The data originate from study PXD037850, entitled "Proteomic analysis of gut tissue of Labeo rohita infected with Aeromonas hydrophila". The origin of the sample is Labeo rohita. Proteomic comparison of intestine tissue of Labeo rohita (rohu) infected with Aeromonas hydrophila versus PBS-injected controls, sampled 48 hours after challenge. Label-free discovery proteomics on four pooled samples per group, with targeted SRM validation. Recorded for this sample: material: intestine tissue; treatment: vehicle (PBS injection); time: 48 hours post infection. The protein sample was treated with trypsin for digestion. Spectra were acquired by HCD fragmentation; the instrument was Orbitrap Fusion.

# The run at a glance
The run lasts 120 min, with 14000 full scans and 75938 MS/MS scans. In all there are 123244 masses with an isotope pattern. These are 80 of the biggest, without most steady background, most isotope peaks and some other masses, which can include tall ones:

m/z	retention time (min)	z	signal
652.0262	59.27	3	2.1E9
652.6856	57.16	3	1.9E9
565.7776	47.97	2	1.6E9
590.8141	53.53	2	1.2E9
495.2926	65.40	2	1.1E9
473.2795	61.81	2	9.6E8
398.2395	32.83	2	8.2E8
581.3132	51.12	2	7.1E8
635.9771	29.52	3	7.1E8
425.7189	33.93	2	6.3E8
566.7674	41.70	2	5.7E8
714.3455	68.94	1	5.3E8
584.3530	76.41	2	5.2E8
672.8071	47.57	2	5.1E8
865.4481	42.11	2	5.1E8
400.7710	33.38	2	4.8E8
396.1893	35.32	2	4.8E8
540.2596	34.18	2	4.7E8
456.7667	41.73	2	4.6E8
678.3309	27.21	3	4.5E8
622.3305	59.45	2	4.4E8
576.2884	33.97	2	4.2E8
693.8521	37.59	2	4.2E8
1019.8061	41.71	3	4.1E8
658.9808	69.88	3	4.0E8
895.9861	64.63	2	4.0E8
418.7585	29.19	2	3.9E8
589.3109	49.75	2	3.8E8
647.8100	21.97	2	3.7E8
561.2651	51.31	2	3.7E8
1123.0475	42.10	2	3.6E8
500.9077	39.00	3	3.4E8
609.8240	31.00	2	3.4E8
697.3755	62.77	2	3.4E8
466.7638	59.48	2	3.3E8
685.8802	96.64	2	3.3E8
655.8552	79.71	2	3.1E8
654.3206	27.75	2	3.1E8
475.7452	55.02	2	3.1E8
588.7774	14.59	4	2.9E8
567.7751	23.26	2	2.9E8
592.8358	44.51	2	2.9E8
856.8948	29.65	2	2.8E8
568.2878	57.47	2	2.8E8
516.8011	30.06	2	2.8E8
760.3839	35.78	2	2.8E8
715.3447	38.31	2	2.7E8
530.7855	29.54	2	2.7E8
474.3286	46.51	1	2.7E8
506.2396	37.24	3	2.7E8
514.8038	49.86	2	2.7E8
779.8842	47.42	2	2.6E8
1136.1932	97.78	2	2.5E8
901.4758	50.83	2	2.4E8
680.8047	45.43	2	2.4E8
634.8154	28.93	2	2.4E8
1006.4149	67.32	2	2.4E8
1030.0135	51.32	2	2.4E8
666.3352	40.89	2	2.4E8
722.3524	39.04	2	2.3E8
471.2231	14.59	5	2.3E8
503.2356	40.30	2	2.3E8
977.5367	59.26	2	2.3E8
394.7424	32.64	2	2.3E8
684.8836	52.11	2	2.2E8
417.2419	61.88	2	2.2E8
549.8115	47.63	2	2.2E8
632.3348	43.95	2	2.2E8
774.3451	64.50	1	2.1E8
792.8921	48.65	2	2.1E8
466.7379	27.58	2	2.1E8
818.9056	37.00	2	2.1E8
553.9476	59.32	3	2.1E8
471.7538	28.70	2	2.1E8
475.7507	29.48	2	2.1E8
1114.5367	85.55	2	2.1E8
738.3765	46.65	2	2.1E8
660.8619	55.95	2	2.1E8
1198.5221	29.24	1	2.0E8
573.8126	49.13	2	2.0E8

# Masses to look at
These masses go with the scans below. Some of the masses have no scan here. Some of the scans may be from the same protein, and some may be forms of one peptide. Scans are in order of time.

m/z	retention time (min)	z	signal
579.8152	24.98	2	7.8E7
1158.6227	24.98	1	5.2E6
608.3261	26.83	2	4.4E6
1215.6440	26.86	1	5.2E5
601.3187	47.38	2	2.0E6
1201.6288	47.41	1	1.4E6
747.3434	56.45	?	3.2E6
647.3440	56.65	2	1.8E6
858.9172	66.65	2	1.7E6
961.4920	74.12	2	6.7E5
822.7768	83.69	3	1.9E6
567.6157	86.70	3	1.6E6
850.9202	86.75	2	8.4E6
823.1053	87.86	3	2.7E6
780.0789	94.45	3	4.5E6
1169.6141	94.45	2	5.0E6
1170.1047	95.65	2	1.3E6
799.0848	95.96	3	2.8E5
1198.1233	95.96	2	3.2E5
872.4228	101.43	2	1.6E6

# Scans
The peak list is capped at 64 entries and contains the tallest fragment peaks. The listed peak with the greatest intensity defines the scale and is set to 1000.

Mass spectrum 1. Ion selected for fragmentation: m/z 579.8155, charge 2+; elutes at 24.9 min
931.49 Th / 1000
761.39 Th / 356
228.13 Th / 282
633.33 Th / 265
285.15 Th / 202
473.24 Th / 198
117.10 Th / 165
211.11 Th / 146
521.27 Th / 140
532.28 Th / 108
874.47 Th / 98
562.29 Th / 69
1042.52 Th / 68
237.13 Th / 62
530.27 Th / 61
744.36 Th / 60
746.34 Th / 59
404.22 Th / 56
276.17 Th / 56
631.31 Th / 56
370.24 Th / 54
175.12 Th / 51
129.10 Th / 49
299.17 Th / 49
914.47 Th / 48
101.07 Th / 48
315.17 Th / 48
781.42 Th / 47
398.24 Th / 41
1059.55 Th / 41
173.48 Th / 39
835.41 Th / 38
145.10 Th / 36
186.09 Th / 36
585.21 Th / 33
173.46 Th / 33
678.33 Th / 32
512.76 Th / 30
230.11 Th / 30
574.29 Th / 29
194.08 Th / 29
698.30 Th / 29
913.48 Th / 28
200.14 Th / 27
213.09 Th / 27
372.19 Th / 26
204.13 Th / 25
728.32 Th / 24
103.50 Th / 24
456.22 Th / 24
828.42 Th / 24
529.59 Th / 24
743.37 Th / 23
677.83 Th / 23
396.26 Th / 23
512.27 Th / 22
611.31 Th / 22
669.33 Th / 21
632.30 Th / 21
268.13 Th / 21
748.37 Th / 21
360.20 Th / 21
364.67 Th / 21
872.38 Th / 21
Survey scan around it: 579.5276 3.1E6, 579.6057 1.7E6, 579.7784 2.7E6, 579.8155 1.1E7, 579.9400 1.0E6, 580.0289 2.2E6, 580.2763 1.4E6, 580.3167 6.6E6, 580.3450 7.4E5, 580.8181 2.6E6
Interpreted peaks: 175.12 y1 +R; 276.17 y2 +T; 404.22 y3 +Q; 532.28 y4 +Q; 633.33 y5 +T; 761.39 y6 +Q; 874.47 y7 +L; 931.49 y8 +G; 1059.55 y9 +Q; 530.27 y9++; 228.13 b2 +VQ; 285.15 b3 +G; 398.24 b4 +L; 743.37 y6-H2O; 744.36 y6-NH3; 372.19 y6-H2O++; 913.48 y8-H2O; 914.47 y8-NH3; 1042.52 y9-NH3; 521.27 y9-H2O++; 211.11 b2-NH3; 268.13 b3-NH3; 200.14 a2; 370.24 a4; 186.09 internal QG; 230.11 internal QT; 299.17 internal QGL; 101.07 imm(Q)
Best match: VQGLQTQQTR - 99%

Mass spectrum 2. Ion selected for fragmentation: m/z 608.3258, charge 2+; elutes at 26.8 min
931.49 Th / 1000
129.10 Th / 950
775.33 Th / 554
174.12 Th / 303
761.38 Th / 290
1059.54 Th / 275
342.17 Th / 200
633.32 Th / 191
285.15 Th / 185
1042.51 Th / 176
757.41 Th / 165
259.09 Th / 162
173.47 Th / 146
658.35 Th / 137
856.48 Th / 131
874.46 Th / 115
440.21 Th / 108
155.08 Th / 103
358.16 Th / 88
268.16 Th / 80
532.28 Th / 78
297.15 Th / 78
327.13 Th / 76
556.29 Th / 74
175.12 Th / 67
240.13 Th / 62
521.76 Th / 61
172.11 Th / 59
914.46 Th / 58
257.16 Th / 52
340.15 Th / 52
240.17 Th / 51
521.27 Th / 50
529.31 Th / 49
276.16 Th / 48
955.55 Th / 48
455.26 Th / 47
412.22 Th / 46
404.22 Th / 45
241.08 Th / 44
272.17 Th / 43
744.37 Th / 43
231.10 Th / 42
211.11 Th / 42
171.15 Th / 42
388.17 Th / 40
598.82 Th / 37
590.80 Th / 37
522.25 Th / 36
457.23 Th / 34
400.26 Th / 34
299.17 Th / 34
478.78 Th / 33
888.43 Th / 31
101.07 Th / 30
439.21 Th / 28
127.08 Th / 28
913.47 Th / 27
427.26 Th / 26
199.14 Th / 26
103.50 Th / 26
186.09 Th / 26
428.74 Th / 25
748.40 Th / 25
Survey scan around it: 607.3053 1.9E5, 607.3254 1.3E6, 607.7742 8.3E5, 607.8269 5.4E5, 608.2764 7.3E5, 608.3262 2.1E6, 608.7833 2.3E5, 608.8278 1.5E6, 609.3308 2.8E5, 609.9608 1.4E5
Compared with scan 1, this peptide measures about 57.02 Da heavier. Recurring here: that scan's y2, y3, y4, y5, y6, y7, y8 and y9. Shifted by that mass: scan 1's b2 to 285.15, b3 to 342.17, b4 to 455.26.
Interpreted peaks: 175.12 y1 +R; 276.16 y2 +T; 404.22 y3 +Q; 532.28 y4 +Q; 633.32 y5 +T; 761.38 y6 +Q; 874.46 y7 +L; 931.49 y8 +G; 1059.54 y9 +Q; 285.15 b2 +[+57.0215]-VQ; 342.17 b3 +G; 455.26 b4 +L; 913.47 y8-H2O; 914.46 y8-NH3; 1042.51 y9-NH3; 521.27 y9-H2O++; 521.76 y9-NH3++; 129.10 a1; 257.16 a2; 427.26 a4; 186.09 internal QG; 299.17 internal QGL; 101.07 imm(Q)
Best match: [+57.0215]-VQGLQTQQTR - 85%

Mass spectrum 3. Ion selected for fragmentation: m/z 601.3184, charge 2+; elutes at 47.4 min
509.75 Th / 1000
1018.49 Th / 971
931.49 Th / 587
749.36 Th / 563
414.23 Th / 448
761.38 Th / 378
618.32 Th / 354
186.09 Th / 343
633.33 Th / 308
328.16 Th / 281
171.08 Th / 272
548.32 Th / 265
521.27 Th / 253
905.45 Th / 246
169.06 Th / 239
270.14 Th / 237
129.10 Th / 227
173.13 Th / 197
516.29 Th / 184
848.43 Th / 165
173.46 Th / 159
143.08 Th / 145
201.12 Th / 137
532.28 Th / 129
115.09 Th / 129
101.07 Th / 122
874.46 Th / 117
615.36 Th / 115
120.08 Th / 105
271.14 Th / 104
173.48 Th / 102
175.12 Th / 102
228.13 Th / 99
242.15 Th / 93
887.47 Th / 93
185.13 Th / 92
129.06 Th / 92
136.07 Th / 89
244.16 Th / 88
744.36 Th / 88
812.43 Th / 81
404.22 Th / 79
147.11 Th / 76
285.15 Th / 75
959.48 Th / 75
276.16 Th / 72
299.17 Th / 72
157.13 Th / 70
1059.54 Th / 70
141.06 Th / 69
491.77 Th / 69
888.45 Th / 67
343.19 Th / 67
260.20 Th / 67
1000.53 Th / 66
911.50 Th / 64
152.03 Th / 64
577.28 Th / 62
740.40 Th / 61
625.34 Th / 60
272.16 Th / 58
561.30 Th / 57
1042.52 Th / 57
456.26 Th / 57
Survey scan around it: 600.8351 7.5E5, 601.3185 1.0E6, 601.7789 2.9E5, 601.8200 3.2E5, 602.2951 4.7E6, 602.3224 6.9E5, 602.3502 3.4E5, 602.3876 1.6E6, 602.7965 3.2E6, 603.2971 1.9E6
Compared with scan 2, the neutral mass is about 14.01 Da lighter. The peaks in common include that scan's y2, y3, y4, y5, y6, y7, y8 and y9. Shifted by that mass: scan 2's b2 to 271.14, b3 to 328.16.
Interpreted peaks: 175.12 y1 +R; 276.16 y2 +T; 404.22 y3 +Q; 532.28 y4 +Q; 633.33 y5 +T; 761.38 y6 +Q; 874.46 y7 +L; 931.49 y8 +G; 1059.54 y9 +Q; 143.08 b1 +[+43.0058]-V; 271.14 b2 +Q; 328.16 b3 +G; 744.36 y6-NH3; 1042.52 y9-NH3; 521.27 y9-H2O++; 115.09 a1; 299.17 internal QGL; 343.19 internal LQT; 101.07 imm(Q)
Best match: [+43.0058]-VQGLQTQQTR - 90%

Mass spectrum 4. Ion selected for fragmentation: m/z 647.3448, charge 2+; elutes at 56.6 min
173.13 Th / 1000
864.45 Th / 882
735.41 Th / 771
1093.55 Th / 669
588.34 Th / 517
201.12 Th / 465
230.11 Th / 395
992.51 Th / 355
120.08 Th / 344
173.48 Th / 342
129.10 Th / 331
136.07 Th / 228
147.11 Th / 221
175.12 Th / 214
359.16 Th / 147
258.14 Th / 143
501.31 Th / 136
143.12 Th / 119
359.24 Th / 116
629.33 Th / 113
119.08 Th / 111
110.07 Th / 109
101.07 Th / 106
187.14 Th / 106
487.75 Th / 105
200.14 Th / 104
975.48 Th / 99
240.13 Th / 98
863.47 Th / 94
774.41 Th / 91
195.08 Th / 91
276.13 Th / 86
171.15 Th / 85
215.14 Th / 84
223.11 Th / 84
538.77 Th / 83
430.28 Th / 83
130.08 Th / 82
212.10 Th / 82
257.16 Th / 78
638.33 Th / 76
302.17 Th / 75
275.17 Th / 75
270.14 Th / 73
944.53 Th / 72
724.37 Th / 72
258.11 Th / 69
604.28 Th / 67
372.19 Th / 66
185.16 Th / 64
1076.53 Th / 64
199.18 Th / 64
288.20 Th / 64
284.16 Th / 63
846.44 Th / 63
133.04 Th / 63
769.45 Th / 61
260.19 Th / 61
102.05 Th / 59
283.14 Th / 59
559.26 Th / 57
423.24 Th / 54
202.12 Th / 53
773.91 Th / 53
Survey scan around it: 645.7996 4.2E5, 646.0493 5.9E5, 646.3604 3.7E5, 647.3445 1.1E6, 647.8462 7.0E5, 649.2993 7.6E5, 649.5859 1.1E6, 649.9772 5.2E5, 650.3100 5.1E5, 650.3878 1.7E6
Interpreted peaks: 175.12 y1 +R; 288.20 y2 +L; 359.24 y3 +A; 430.28 y4 +A; 501.31 y5 +A; 588.34 y6 +S; 735.41 y7 +F; 864.45 y8 +E; 992.51 y9 +Q; 1093.55 y10 +T; 201.12 b2 +TV; 302.17 b3 +T; 559.26 b5 +QE; 846.44 y8-H2O; 975.48 y9-NH3; 487.75 y9-H2O++; 1076.53 y10-NH3; 538.77 y10-NH3++; 284.16 b3-H2O; 173.13 a2; 638.33 parent-H2O++; 212.10 internal TQ-H2O; 230.11 internal TQ; 258.11 internal QE; 359.16 internal TQE; 101.07 imm(Q); 102.05 imm(E); 120.08 imm(F)
Best match: TVTQEFSAAALR - 99%

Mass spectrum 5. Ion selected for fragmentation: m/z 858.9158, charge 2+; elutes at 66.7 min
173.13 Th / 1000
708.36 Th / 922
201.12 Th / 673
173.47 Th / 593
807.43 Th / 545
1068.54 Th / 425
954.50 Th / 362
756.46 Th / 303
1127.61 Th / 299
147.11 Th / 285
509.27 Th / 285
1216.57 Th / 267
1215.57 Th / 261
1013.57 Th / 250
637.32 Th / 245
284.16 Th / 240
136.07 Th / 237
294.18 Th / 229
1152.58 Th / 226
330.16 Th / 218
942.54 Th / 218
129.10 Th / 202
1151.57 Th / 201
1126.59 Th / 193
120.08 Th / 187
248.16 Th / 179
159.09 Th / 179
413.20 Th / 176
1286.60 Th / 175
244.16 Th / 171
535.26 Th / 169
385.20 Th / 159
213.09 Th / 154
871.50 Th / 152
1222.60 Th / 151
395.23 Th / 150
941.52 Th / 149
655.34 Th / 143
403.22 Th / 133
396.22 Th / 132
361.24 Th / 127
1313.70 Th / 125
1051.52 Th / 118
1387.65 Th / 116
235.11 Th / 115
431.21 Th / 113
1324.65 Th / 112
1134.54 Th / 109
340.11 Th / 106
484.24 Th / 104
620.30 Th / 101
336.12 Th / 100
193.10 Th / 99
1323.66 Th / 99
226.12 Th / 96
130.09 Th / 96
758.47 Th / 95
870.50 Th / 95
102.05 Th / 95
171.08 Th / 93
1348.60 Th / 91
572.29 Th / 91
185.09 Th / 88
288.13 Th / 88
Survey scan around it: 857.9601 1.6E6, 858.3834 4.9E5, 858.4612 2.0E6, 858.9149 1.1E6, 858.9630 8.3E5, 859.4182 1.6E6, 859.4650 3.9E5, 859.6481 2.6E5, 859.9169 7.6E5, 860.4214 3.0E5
Interpreted peaks: 147.11 y1 +K; 294.18 y2 +F; 395.23 y3 +T; 509.27 y4 +N; 637.32 y5 +Q; 708.36 y6 +A; 807.43 y7 +V; 954.50 y8 +F; 1068.54 y9 +N; 1215.57 y10 +M[+15.9949]; 1286.60 y11 +A; 1387.65 y12 +T; 201.12 b2 +SL; 330.16 b3 +E; 431.21 b4 +T; 129.10 y1-H2O; 130.09 y1-NH3; 620.30 y5-NH3; 1051.52 y9-NH3; 1151.57 y10-CH4SO; 1323.66 y12-CH4SO; 413.20 b4-H2O; 484.24 b5-H2O; 173.13 a2; 403.22 a4; 102.05 imm(E); 120.08 imm(F); 1152.58 y10-CH4SO isotope; 1216.57 y10 isotope
Best match: SLETAM[+15.9949]NFVAQNTFK - 99%

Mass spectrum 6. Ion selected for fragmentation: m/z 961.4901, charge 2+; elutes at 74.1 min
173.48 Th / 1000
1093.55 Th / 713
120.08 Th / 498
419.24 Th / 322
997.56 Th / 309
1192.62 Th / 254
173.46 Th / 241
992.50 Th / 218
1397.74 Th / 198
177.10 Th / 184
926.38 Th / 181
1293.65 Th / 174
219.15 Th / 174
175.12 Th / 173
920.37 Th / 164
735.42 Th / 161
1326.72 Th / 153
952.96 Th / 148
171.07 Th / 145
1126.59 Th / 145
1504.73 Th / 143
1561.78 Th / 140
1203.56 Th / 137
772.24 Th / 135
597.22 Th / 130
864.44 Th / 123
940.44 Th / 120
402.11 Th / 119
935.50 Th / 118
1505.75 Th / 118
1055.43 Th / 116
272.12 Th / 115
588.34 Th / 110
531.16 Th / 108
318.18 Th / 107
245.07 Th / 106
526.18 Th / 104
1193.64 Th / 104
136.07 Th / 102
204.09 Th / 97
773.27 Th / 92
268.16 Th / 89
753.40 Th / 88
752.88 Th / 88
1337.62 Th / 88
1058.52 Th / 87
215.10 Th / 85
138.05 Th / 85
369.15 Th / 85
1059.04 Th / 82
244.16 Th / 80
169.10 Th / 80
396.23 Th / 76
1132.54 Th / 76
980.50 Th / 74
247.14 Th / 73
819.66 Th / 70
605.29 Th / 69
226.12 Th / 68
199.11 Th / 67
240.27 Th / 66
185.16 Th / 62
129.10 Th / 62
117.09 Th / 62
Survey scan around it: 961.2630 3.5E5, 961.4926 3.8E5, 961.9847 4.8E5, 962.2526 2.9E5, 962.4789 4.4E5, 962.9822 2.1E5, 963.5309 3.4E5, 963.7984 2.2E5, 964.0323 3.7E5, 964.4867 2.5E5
Relative to scan 4, this peptide measures about 628.29 Da heavier. Recurring here: that scan's y1, y6, y9 and y10.
Interpreted peaks: 175.12 y1 +R; 588.34 y6; 992.50 y9 +QEF; 1093.55 y10 +T; 1192.62 y11 +V; 1293.65 y12 +T; 752.88 y14++ +PN; 1561.78 y15 +G; 247.14 b2 +FV; 1058.52 b10; 219.15 a2; 120.08 imm(F)
Best match: FVNGPNTVTQEFSAAALR - 99%

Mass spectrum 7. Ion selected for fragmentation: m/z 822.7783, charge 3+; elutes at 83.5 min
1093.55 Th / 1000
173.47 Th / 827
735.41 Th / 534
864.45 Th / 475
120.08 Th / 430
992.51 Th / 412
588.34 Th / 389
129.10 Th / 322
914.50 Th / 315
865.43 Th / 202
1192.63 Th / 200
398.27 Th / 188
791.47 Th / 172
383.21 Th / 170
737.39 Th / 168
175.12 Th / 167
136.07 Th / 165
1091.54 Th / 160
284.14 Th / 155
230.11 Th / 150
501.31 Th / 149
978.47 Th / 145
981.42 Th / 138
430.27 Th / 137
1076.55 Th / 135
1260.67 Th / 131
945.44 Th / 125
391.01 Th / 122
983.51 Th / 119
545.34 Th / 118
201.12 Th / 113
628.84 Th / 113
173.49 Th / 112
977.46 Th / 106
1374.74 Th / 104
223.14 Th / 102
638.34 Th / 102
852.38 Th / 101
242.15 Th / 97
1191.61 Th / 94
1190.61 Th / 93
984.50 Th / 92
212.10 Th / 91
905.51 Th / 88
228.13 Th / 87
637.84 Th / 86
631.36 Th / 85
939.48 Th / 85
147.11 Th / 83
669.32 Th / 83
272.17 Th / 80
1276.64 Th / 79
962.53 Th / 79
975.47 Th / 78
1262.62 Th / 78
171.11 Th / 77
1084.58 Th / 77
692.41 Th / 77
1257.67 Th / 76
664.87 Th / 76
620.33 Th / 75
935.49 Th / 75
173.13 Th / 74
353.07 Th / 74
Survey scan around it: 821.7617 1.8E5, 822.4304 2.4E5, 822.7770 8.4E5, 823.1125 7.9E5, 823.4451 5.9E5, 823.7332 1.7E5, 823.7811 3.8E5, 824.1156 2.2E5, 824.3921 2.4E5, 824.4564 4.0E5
Against scan 6, this peptide measures about 544.35 Da heavier. Shared peaks include that scan's y1, y6, y9, y10 and y11.
Interpreted peaks: 175.12 y1 +R; 430.27 y4 +AAL; 501.31 y5 +A; 588.34 y6 +S; 735.41 y7 +F; 864.45 y8 +E; 992.51 y9 +Q; 1093.55 y10 +T; 1192.63 y11 +V; 398.27 b4; 545.34 b5 +F; 692.41 b6 +F; 791.47 b7 +V; 905.51 b8 +N; 962.53 b9 +G; 637.84 b12++ +PNT; 975.47 y9-NH3; 1276.64 y12-NH3; 1257.67 b12-NH3; 628.84 b12-H2O++; 171.11 internal VA; 173.13 internal TV-CO; 201.12 internal TV; 212.10 internal PN; 230.11 internal TQ; 120.08 imm(F); 638.34 b12++ isotope
Best match: KVAVFFVNGPNTVTQEFSAAALR - 99%

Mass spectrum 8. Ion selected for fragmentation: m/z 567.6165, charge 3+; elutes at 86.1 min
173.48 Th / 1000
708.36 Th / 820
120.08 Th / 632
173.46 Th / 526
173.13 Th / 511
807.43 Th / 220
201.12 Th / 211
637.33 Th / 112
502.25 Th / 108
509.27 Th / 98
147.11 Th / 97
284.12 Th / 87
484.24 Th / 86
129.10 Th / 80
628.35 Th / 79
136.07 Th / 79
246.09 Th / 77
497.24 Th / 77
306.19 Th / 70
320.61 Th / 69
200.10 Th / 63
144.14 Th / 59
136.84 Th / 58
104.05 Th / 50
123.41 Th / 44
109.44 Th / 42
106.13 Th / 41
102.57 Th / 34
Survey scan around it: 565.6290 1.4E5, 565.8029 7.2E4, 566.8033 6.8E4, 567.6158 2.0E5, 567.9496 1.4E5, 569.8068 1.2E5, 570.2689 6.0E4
Relative to scan 5, the neutral mass is about 15.99 Da lighter. Shared peaks include that scan's b2, y1, y4, y5, y6 and y7.
Interpreted peaks: 147.11 y1 +K; 509.27 y4 +NTF; 637.33 y5 +Q; 708.36 y6 +A; 807.43 y7 +V; 201.12 b2 +SL; 502.25 b5 +ETA; 129.10 y1-H2O; 484.24 b5-H2O; 173.13 a2; 200.10 internal AQ; 246.09 internal MN; 104.05 imm(M); 120.08 imm(F)
Best match: SLETAMNFVAQNTFK - 99%

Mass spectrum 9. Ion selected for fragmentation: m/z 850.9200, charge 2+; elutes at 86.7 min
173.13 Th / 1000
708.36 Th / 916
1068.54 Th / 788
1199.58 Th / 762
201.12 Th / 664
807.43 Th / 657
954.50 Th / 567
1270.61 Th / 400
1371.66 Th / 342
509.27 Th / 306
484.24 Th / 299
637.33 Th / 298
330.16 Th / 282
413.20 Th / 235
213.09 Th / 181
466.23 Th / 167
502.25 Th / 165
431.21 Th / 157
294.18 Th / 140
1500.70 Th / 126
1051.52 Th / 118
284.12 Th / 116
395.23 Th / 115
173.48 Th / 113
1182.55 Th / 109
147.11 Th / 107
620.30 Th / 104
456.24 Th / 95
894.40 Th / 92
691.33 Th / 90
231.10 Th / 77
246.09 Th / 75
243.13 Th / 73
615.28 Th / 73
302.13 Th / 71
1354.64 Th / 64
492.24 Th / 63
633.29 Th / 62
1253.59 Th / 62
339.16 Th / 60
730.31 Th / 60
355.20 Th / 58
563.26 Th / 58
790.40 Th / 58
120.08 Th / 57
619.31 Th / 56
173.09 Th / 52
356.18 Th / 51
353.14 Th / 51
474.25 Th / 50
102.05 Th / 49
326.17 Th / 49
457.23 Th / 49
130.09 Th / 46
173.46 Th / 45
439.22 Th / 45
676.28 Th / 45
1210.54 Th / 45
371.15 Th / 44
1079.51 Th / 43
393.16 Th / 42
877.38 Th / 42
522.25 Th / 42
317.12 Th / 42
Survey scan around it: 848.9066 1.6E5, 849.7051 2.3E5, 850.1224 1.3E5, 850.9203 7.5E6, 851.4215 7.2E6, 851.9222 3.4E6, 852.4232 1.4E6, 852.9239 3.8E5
Same neutral mass as scan 8, in a different charge state. Recurring here: that scan's b2, b5, y1, y4, y5, y6 and y7.
Interpreted peaks: 147.11 y1 +K; 294.18 y2 +F; 395.23 y3 +T; 509.27 y4 +N; 637.33 y5 +Q; 708.36 y6 +A; 807.43 y7 +V; 954.50 y8 +F; 1068.54 y9 +N; 1199.58 y10 +M; 1270.61 y11 +A; 1371.66 y12 +T; 1500.70 y13 +E; 201.12 b2 +SL; 330.16 b3 +E; 431.21 b4 +T; 502.25 b5 +A; 633.29 b6 +M; 894.40 b8 +NF; 130.09 y1-NH3; 492.24 y4-NH3; 619.31 y5-H2O; 620.30 y5-NH3; 691.33 y6-NH3; 790.40 y7-NH3; 1051.52 y9-NH3; 1182.55 y10-NH3; 1253.59 y11-NH3; 1354.64 y12-NH3; 413.20 b4-H2O; 484.24 b5-H2O; 615.28 b6-H2O; 173.13 a2; 474.25 a5; 173.09 internal TA; 213.09 internal ET-H2O; 231.10 internal ET; 243.13 internal LE; 246.09 internal MN; 284.12 internal ETA-H2O; 302.13 internal ETA; 317.12 internal AMN; 393.16 internal MNF; 102.05 imm(E); 120.08 imm(F)
Best match: SLETAMNFVAQNTFK - 99%

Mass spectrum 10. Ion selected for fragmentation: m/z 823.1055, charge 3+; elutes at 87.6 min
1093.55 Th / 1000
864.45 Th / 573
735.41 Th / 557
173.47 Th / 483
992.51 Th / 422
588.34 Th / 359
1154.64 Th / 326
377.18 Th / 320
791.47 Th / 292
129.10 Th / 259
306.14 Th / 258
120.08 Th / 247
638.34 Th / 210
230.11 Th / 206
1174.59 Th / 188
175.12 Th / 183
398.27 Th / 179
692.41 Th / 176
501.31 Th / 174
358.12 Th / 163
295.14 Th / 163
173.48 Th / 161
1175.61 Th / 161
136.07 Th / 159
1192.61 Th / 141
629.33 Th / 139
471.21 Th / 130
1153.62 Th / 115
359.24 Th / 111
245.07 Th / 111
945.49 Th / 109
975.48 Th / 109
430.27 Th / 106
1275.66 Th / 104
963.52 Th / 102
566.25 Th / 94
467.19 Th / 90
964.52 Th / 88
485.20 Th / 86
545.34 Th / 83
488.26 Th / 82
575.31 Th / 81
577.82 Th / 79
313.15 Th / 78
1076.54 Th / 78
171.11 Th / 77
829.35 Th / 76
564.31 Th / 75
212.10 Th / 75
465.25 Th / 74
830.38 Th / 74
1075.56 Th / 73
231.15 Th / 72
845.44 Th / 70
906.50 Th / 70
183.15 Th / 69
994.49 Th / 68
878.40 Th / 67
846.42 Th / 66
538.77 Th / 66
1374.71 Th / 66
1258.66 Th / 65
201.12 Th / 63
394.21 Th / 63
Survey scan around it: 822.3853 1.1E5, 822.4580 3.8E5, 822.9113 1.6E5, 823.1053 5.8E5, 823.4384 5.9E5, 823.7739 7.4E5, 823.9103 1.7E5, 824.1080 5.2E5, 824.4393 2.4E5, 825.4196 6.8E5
Against scan 7, this peptide measures about 0.98 Da heavier. The peaks in common include that scan's y1, y4, y5, y6, y7, y8, y9 and y10. Moved by the same mass, divided by the ion's charge: that scan's b8 to 906.50, b9 to 963.52, b12++ to 638.34.
Interpreted peaks: 175.12 y1 +R; 359.24 y3 +AL; 430.27 y4 +A; 501.31 y5 +A; 588.34 y6 +S; 735.41 y7 +F; 864.45 y8 +E; 992.51 y9 +Q; 1093.55 y10 +T; 398.27 b4; 545.34 b5 +F; 692.41 b6 +F; 791.47 b7 +V; 906.50 b8 +N[+0.9840]; 963.52 b9 +G; 1275.66 b12 +PNT; 638.34 b12++; 975.48 y9-NH3; 538.77 y10-NH3++; 629.33 b12-H2O++; 171.11 internal VA; 201.12 internal TV; 212.10 internal PN; 230.11 internal TQ; 295.14 internal FF; 306.14 internal FSA; 313.15 internal PNT; 377.18 internal FSAA; 394.21 internal VFF; 465.25 internal AVFF; 120.08 imm(F)
Best match: KVAVFFVN[+0.9840]GPNTVTQEFSAAALR - 99%

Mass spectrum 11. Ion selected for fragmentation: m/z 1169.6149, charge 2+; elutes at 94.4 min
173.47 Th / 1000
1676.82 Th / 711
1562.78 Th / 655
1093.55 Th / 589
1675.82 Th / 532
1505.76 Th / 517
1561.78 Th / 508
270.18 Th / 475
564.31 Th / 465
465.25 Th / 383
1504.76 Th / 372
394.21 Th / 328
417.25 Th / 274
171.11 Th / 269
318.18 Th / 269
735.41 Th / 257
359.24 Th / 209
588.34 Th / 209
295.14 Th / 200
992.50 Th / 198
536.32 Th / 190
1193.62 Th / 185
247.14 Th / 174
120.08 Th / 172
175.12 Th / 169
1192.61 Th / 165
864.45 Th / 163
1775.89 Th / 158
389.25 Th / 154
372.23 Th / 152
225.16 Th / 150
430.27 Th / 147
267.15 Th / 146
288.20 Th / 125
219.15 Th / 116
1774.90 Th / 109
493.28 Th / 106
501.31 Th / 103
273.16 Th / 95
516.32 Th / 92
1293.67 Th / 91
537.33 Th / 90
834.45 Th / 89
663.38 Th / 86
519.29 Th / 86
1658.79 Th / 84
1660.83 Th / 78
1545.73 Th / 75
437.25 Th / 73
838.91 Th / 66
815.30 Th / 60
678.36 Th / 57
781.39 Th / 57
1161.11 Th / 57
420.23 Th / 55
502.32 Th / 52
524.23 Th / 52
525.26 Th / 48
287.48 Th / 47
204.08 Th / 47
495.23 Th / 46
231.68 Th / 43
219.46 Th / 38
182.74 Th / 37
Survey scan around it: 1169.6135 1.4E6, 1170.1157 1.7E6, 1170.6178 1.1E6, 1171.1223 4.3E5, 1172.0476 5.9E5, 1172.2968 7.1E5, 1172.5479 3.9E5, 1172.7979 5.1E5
Relative to scan 7, the neutral mass is about 128.10 Da lighter. The peaks in common include that scan's y1, y4, y5, y6, y7, y8, y10 and y11. Moved by the same mass: that scan's b4 to 270.18 (b3 here), b5 to 417.25 (b4 here), b6 to 564.31 (b5 here), b7 to 663.38 (b6 here), b9 to 834.45 (b8 here).
Interpreted peaks: 175.12 y1 +R; 288.20 y2 +L; 359.24 y3 +A; 430.27 y4 +A; 501.31 y5 +A; 588.34 y6 +S; 735.41 y7 +F; 864.45 y8 +E; 1093.55 y10 +TQ; 1192.61 y11 +V; 1293.67 y12 +T; 1504.76 y14 +PN; 1561.78 y15 +G; 781.39 y15++; 1675.82 y16 +N; 1774.90 y17 +V; 171.11 b2 +VA; 270.18 b3 +V; 417.25 b4 +F; 564.31 b5 +F; 663.38 b6 +V; 834.45 b8 +NG; 1658.79 y16-NH3; 389.25 a4; 536.32 a5; 219.15 internal VF-CO; 247.14 internal VF; 267.15 internal FF-CO; 295.14 internal FF; 318.18 internal AVF; 394.21 internal VFF; 465.25 internal AVFF; 493.28 internal VFFV; 120.08 imm(F); 1193.62 y11 isotope; 1505.76 y14 isotope; 1562.78 y15 isotope; 1676.82 y16 isotope; 1775.89 y17 isotope
Best match: VAVFFVNGPNTVTQEFSAAALR - 99%

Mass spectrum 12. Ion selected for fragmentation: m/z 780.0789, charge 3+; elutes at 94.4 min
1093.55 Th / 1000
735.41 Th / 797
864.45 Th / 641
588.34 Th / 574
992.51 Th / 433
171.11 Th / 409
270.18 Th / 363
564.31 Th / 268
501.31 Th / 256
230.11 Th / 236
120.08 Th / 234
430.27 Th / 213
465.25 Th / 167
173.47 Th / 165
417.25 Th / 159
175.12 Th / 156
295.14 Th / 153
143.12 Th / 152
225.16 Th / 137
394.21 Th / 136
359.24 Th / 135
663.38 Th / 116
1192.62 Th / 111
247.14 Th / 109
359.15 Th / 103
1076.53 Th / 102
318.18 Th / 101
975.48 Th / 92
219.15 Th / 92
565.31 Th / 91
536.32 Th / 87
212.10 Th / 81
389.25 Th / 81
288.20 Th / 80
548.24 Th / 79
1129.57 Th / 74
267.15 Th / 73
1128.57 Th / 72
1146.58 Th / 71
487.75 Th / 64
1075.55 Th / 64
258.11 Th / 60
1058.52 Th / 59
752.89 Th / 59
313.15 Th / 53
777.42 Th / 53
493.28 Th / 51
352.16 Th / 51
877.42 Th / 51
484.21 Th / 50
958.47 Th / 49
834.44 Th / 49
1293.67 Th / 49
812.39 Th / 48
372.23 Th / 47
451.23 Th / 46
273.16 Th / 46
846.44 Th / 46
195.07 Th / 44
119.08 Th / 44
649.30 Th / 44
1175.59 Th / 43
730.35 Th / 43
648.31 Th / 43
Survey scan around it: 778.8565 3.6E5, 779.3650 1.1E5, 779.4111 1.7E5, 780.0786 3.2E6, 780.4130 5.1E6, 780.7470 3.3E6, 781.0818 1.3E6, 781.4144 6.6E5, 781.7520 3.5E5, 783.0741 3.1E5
Same neutral mass as scan 11, at another charge and at about the same time. Recurring here: scan 11's y4, y5, y6, y7, y8, y10, y11 and y12.
Interpreted peaks: 175.12 y1 +R; 288.20 y2 +L; 359.24 y3 +A; 430.27 y4 +A; 501.31 y5 +A; 588.34 y6 +S; 735.41 y7 +F; 864.45 y8 +E; 992.51 y9 +Q; 1093.55 y10 +T; 1192.62 y11 +V; 1293.67 y12 +T; 752.89 y14++ +PN; 171.11 b2 +VA; 270.18 b3 +V; 417.25 b4 +F; 564.31 b5 +F; 663.38 b6 +V; 777.42 b7 +N; 834.44 b8 +G; 1146.58 b11 +PNT; 846.44 y8-H2O; 975.48 y9-NH3; 487.75 y9-H2O++; 1075.55 y10-H2O; 1076.53 y10-NH3; 1175.59 y11-NH3; 1128.57 b11-H2O; 1129.57 b11-NH3; 143.12 a2; 389.25 a4; 536.32 a5; 212.10 internal PN; 219.15 internal VF-CO; 230.11 internal TQ; 247.14 internal VF; 258.11 internal QE; 267.15 internal FF-CO; 295.14 internal FF; 313.15 internal PNT; 318.18 internal AVF; 359.15 internal TQE; 394.21 internal VFF; 465.25 internal AVFF; 493.28 internal VFFV; 120.08 imm(F)
Best match: VAVFFVNGPNTVTQEFSAAALR - 99%

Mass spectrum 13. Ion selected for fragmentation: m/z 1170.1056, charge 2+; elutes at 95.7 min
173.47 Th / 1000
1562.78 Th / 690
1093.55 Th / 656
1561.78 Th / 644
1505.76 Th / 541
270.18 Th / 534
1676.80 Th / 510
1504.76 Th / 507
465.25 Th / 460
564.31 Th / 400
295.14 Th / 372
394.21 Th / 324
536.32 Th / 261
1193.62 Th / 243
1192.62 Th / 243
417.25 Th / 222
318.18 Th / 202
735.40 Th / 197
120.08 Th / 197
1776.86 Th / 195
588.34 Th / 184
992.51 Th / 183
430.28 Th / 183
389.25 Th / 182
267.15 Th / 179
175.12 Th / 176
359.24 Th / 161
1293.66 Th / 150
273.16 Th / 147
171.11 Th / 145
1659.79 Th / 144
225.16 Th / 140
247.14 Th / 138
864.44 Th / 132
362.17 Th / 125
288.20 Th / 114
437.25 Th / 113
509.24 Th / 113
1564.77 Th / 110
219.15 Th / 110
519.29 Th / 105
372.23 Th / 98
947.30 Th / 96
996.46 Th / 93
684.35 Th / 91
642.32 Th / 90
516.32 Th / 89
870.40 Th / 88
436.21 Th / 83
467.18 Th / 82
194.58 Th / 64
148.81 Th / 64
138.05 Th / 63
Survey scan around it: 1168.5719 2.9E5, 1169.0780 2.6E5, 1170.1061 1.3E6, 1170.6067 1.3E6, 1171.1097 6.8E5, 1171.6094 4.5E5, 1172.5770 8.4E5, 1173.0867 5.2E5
Relative to scan 11, the neutral mass is about 0.98 Da heavier. Recurring here: scan 11's y6, y7, y8, y10, y11, y12, y14 and y15. Moved by the same mass: scan 11's y16 to 1676.80.
Interpreted peaks: 175.12 y1 +R; 288.20 y2 +L; 359.24 y3 +A; 430.28 y4 +A; 588.34 y6 +SA; 735.40 y7 +F; 864.44 y8 +E; 992.51 y9 +Q; 1093.55 y10 +T; 1192.62 y11 +V; 1293.66 y12 +T; 1504.76 y14 +PN; 1561.78 y15 +G; 1676.80 y16 +N[+0.9840]; 171.11 b2 +VA; 270.18 b3 +V; 417.25 b4 +F; 564.31 b5 +F; 1659.79 y16-NH3; 389.25 a4; 536.32 a5; 219.15 internal VF-CO; 247.14 internal VF; 267.15 internal FF-CO; 295.14 internal FF; 318.18 internal AVF; 362.17 internal FVN[+0.9840]; 394.21 internal VFF; 465.25 internal AVFF; 120.08 imm(F); 1193.62 y11 isotope; 1505.76 y14 isotope; 1562.78 y15 isotope
Best match: VAVFFVN[+0.9840]GPNTVTQEFSAAALR - 80%; alternatively VAVFFVNGPN[+0.9840]TVTQEFSAAALR - 20%

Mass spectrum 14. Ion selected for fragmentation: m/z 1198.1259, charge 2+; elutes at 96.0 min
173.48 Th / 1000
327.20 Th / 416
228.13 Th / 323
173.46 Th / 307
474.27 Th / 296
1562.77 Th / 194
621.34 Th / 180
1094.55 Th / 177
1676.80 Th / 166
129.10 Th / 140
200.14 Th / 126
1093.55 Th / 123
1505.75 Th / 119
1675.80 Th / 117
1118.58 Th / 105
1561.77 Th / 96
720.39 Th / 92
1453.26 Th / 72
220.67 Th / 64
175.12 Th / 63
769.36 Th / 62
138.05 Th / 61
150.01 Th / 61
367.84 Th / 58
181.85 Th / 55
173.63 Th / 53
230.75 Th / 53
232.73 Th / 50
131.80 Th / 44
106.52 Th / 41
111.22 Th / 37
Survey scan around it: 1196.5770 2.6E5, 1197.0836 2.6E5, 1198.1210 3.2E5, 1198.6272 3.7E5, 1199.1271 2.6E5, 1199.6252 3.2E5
Interpreted peaks: 175.12 y1 +R; 1093.55 y10; 1561.77 y15; 1675.80 y16 +N; 228.13 b2 +[+57.0215]-VA; 327.20 b3 +V; 474.27 b4 +F; 621.34 b5 +F; 720.39 b6 +V; 129.10 a1; 200.14 a2; 1676.80 y16 isotope
Best match: [+57.0215]-VAVFFVNGPNTVTQEFSAAALR - 40%

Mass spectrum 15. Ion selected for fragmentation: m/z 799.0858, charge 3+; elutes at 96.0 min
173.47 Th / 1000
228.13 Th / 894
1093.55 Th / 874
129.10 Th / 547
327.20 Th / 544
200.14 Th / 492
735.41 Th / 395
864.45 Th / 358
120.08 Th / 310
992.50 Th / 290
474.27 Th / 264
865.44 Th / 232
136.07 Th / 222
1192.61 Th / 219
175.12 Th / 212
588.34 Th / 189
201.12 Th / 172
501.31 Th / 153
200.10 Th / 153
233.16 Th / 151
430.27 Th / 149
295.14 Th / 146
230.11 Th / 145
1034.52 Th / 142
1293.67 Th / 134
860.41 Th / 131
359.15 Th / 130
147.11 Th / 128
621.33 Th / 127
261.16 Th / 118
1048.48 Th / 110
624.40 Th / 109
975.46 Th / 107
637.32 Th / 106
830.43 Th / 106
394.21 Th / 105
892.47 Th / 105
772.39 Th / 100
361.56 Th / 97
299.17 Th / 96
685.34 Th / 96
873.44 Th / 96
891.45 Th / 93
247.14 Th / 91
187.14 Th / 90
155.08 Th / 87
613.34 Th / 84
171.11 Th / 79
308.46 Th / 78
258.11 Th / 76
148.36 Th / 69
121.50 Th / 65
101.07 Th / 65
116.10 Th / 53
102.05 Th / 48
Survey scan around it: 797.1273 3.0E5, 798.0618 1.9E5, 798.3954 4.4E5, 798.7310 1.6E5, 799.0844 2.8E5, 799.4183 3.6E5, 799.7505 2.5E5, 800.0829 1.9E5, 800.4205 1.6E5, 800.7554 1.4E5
Against scan 11, this peptide measures about 57.02 Da heavier. Shared peaks include scan 11's y4, y5, y6, y7, y8, y10, y11 and y12. Shifted by that mass: that scan's b2 to 228.13, b3 to 327.20, b4 to 474.27, b5 to 621.33, b8 to 891.45.
Interpreted peaks: 175.12 y1 +R; 430.27 y4 +AAL; 501.31 y5 +A; 588.34 y6 +S; 735.41 y7 +F; 864.45 y8 +E; 992.50 y9 +Q; 1093.55 y10 +T; 1192.61 y11 +V; 1293.67 y12 +T; 228.13 b2 +[+57.0215]-VA; 327.20 b3 +V; 474.27 b4 +F; 621.33 b5 +F; 891.45 b8 +VNG; 772.39 y15-H2O++; 129.10 a1; 200.14 a2; 155.08 internal GP; 171.11 internal AV; 201.12 internal TV; 230.11 internal TQ; 247.14 internal VF; 258.11 internal QE; 295.14 internal FF; 359.15 internal TQE; 394.21 internal VFF; 101.07 imm(Q); 102.05 imm(E); 120.08 imm(F)
Best match: [+57.0215]-VAVFFVNGPNTVTQEFSAAALR - 70%

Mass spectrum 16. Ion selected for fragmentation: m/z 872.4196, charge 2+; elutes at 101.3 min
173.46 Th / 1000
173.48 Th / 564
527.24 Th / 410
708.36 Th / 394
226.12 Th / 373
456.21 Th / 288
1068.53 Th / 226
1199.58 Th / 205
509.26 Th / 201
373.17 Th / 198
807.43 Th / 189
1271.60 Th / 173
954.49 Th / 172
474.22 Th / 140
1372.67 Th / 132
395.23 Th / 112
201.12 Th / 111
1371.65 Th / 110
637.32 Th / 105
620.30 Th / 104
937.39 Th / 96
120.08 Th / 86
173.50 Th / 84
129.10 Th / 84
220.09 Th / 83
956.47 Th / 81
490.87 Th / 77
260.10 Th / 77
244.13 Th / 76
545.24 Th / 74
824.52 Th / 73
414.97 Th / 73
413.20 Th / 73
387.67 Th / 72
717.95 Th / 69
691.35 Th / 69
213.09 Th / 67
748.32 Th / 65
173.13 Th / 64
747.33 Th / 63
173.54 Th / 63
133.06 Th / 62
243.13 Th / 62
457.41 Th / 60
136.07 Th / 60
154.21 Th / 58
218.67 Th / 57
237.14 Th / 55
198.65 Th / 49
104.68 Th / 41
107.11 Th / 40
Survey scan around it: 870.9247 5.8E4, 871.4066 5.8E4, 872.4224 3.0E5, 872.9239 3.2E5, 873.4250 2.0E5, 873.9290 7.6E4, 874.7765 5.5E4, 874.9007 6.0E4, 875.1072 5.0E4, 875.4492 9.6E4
Relative to scan 8, this peptide measures about 43.00 Da heavier. The peaks in common include scan 8's y4, y5, y6 and y7.
Interpreted peaks: 395.23 y3 +TFK; 509.26 y4 +N; 637.32 y5 +Q; 708.36 y6 +A; 807.43 y7 +V; 954.49 y8 +F; 1068.53 y9 +N; 1199.58 y10 +M; 1371.65 y12 +TA; 244.13 b2 +[+43.0058]-SL; 373.17 b3 +E; 474.22 b4 +T; 937.39 b8; 129.10 y1-H2O; 620.30 y5-NH3; 691.35 y6-NH3; 226.12 b2-H2O; 456.21 b4-H2O; 527.24 b5-H2O; 243.13 internal LE; 120.08 imm(F)
Best match: [+43.0058]-SLETAMNFVAQNTFK - 90%

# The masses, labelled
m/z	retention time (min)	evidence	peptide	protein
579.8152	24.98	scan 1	VQGLQTQQTR	Collagen alpha-3(VI) chain-like protein (A0A498NB91)
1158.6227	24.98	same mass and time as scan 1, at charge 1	VQGLQTQQTR	Collagen alpha-3(VI) chain-like protein (A0A498NB91)
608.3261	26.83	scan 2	[+57.0215]-VQGLQTQQTR	Collagen alpha-3(VI) chain-like protein (A0A498NB91)
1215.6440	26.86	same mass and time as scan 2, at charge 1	[+57.0215]-VQGLQTQQTR	Collagen alpha-3(VI) chain-like protein (A0A498NB91)
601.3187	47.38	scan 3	[+43.0058]-VQGLQTQQTR	Collagen alpha-3(VI) chain-like protein (A0A498NB91)
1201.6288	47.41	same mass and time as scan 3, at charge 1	[+43.0058]-VQGLQTQQTR	Collagen alpha-3(VI) chain-like protein (A0A498NB91)
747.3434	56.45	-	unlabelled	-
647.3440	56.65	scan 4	TVTQEFSAAALR	Collagen alpha-3(VI) chain-like protein (A0A498NB91)
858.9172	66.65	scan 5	SLETAM[+15.9949]NFVAQNTFK	Collagen alpha-3(VI) chain-like protein (A0A498NB91)
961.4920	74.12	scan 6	FVNGPNTVTQEFSAAALR	Collagen alpha-3(VI) chain-like protein (A0A498NB91)
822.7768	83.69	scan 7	KVAVFFVNGPNTVTQEFSAAALR	Collagen alpha-3(VI) chain-like protein (A0A498NB91)
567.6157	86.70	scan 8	SLETAMNFVAQNTFK	Collagen alpha-3(VI) chain-like protein (A0A498NB91)
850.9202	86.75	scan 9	SLETAMNFVAQNTFK	Collagen alpha-3(VI) chain-like protein (A0A498NB91)
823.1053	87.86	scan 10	KVAVFFVN[+0.9840]GPNTVTQEFSAAALR	Collagen alpha-3(VI) chain-like protein (A0A498NB91)
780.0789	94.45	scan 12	VAVFFVNGPNTVTQEFSAAALR	Collagen alpha-3(VI) chain-like protein (A0A498NB91)
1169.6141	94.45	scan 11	VAVFFVNGPNTVTQEFSAAALR	Collagen alpha-3(VI) chain-like protein (A0A498NB91)
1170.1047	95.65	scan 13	VAVFFVN[+0.9840]GPNTVTQEFSAAALR (site uncertain)	Collagen alpha-3(VI) chain-like protein (A0A498NB91)
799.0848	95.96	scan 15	[+57.0215]-VAVFFVNGPNTVTQEFSAAALR (uncertain)	Collagen alpha-3(VI) chain-like protein (A0A498NB91), if the peptide is right
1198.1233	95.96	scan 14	[+57.0215]-VAVFFVNGPNTVTQEFSAAALR (only a guess)	Collagen alpha-3(VI) chain-like protein (A0A498NB91), if the peptide is right
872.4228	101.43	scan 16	[+43.0058]-SLETAMNFVAQNTFK	Collagen alpha-3(VI) chain-like protein (A0A498NB91)

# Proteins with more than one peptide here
- Scans 1, 2, 3, 4, 5, 6, 7, 8, 9, 10, 11, 12, 13 and 16: 6 peptides of Collagen alpha-3(VI) chain-like protein (ROHU_018803, A0A498NB91). These scans cover residues 4245-4254, 4258-4272 and 4282-4304 of its 4941 residues. Scans 14 and 15 may belong here too.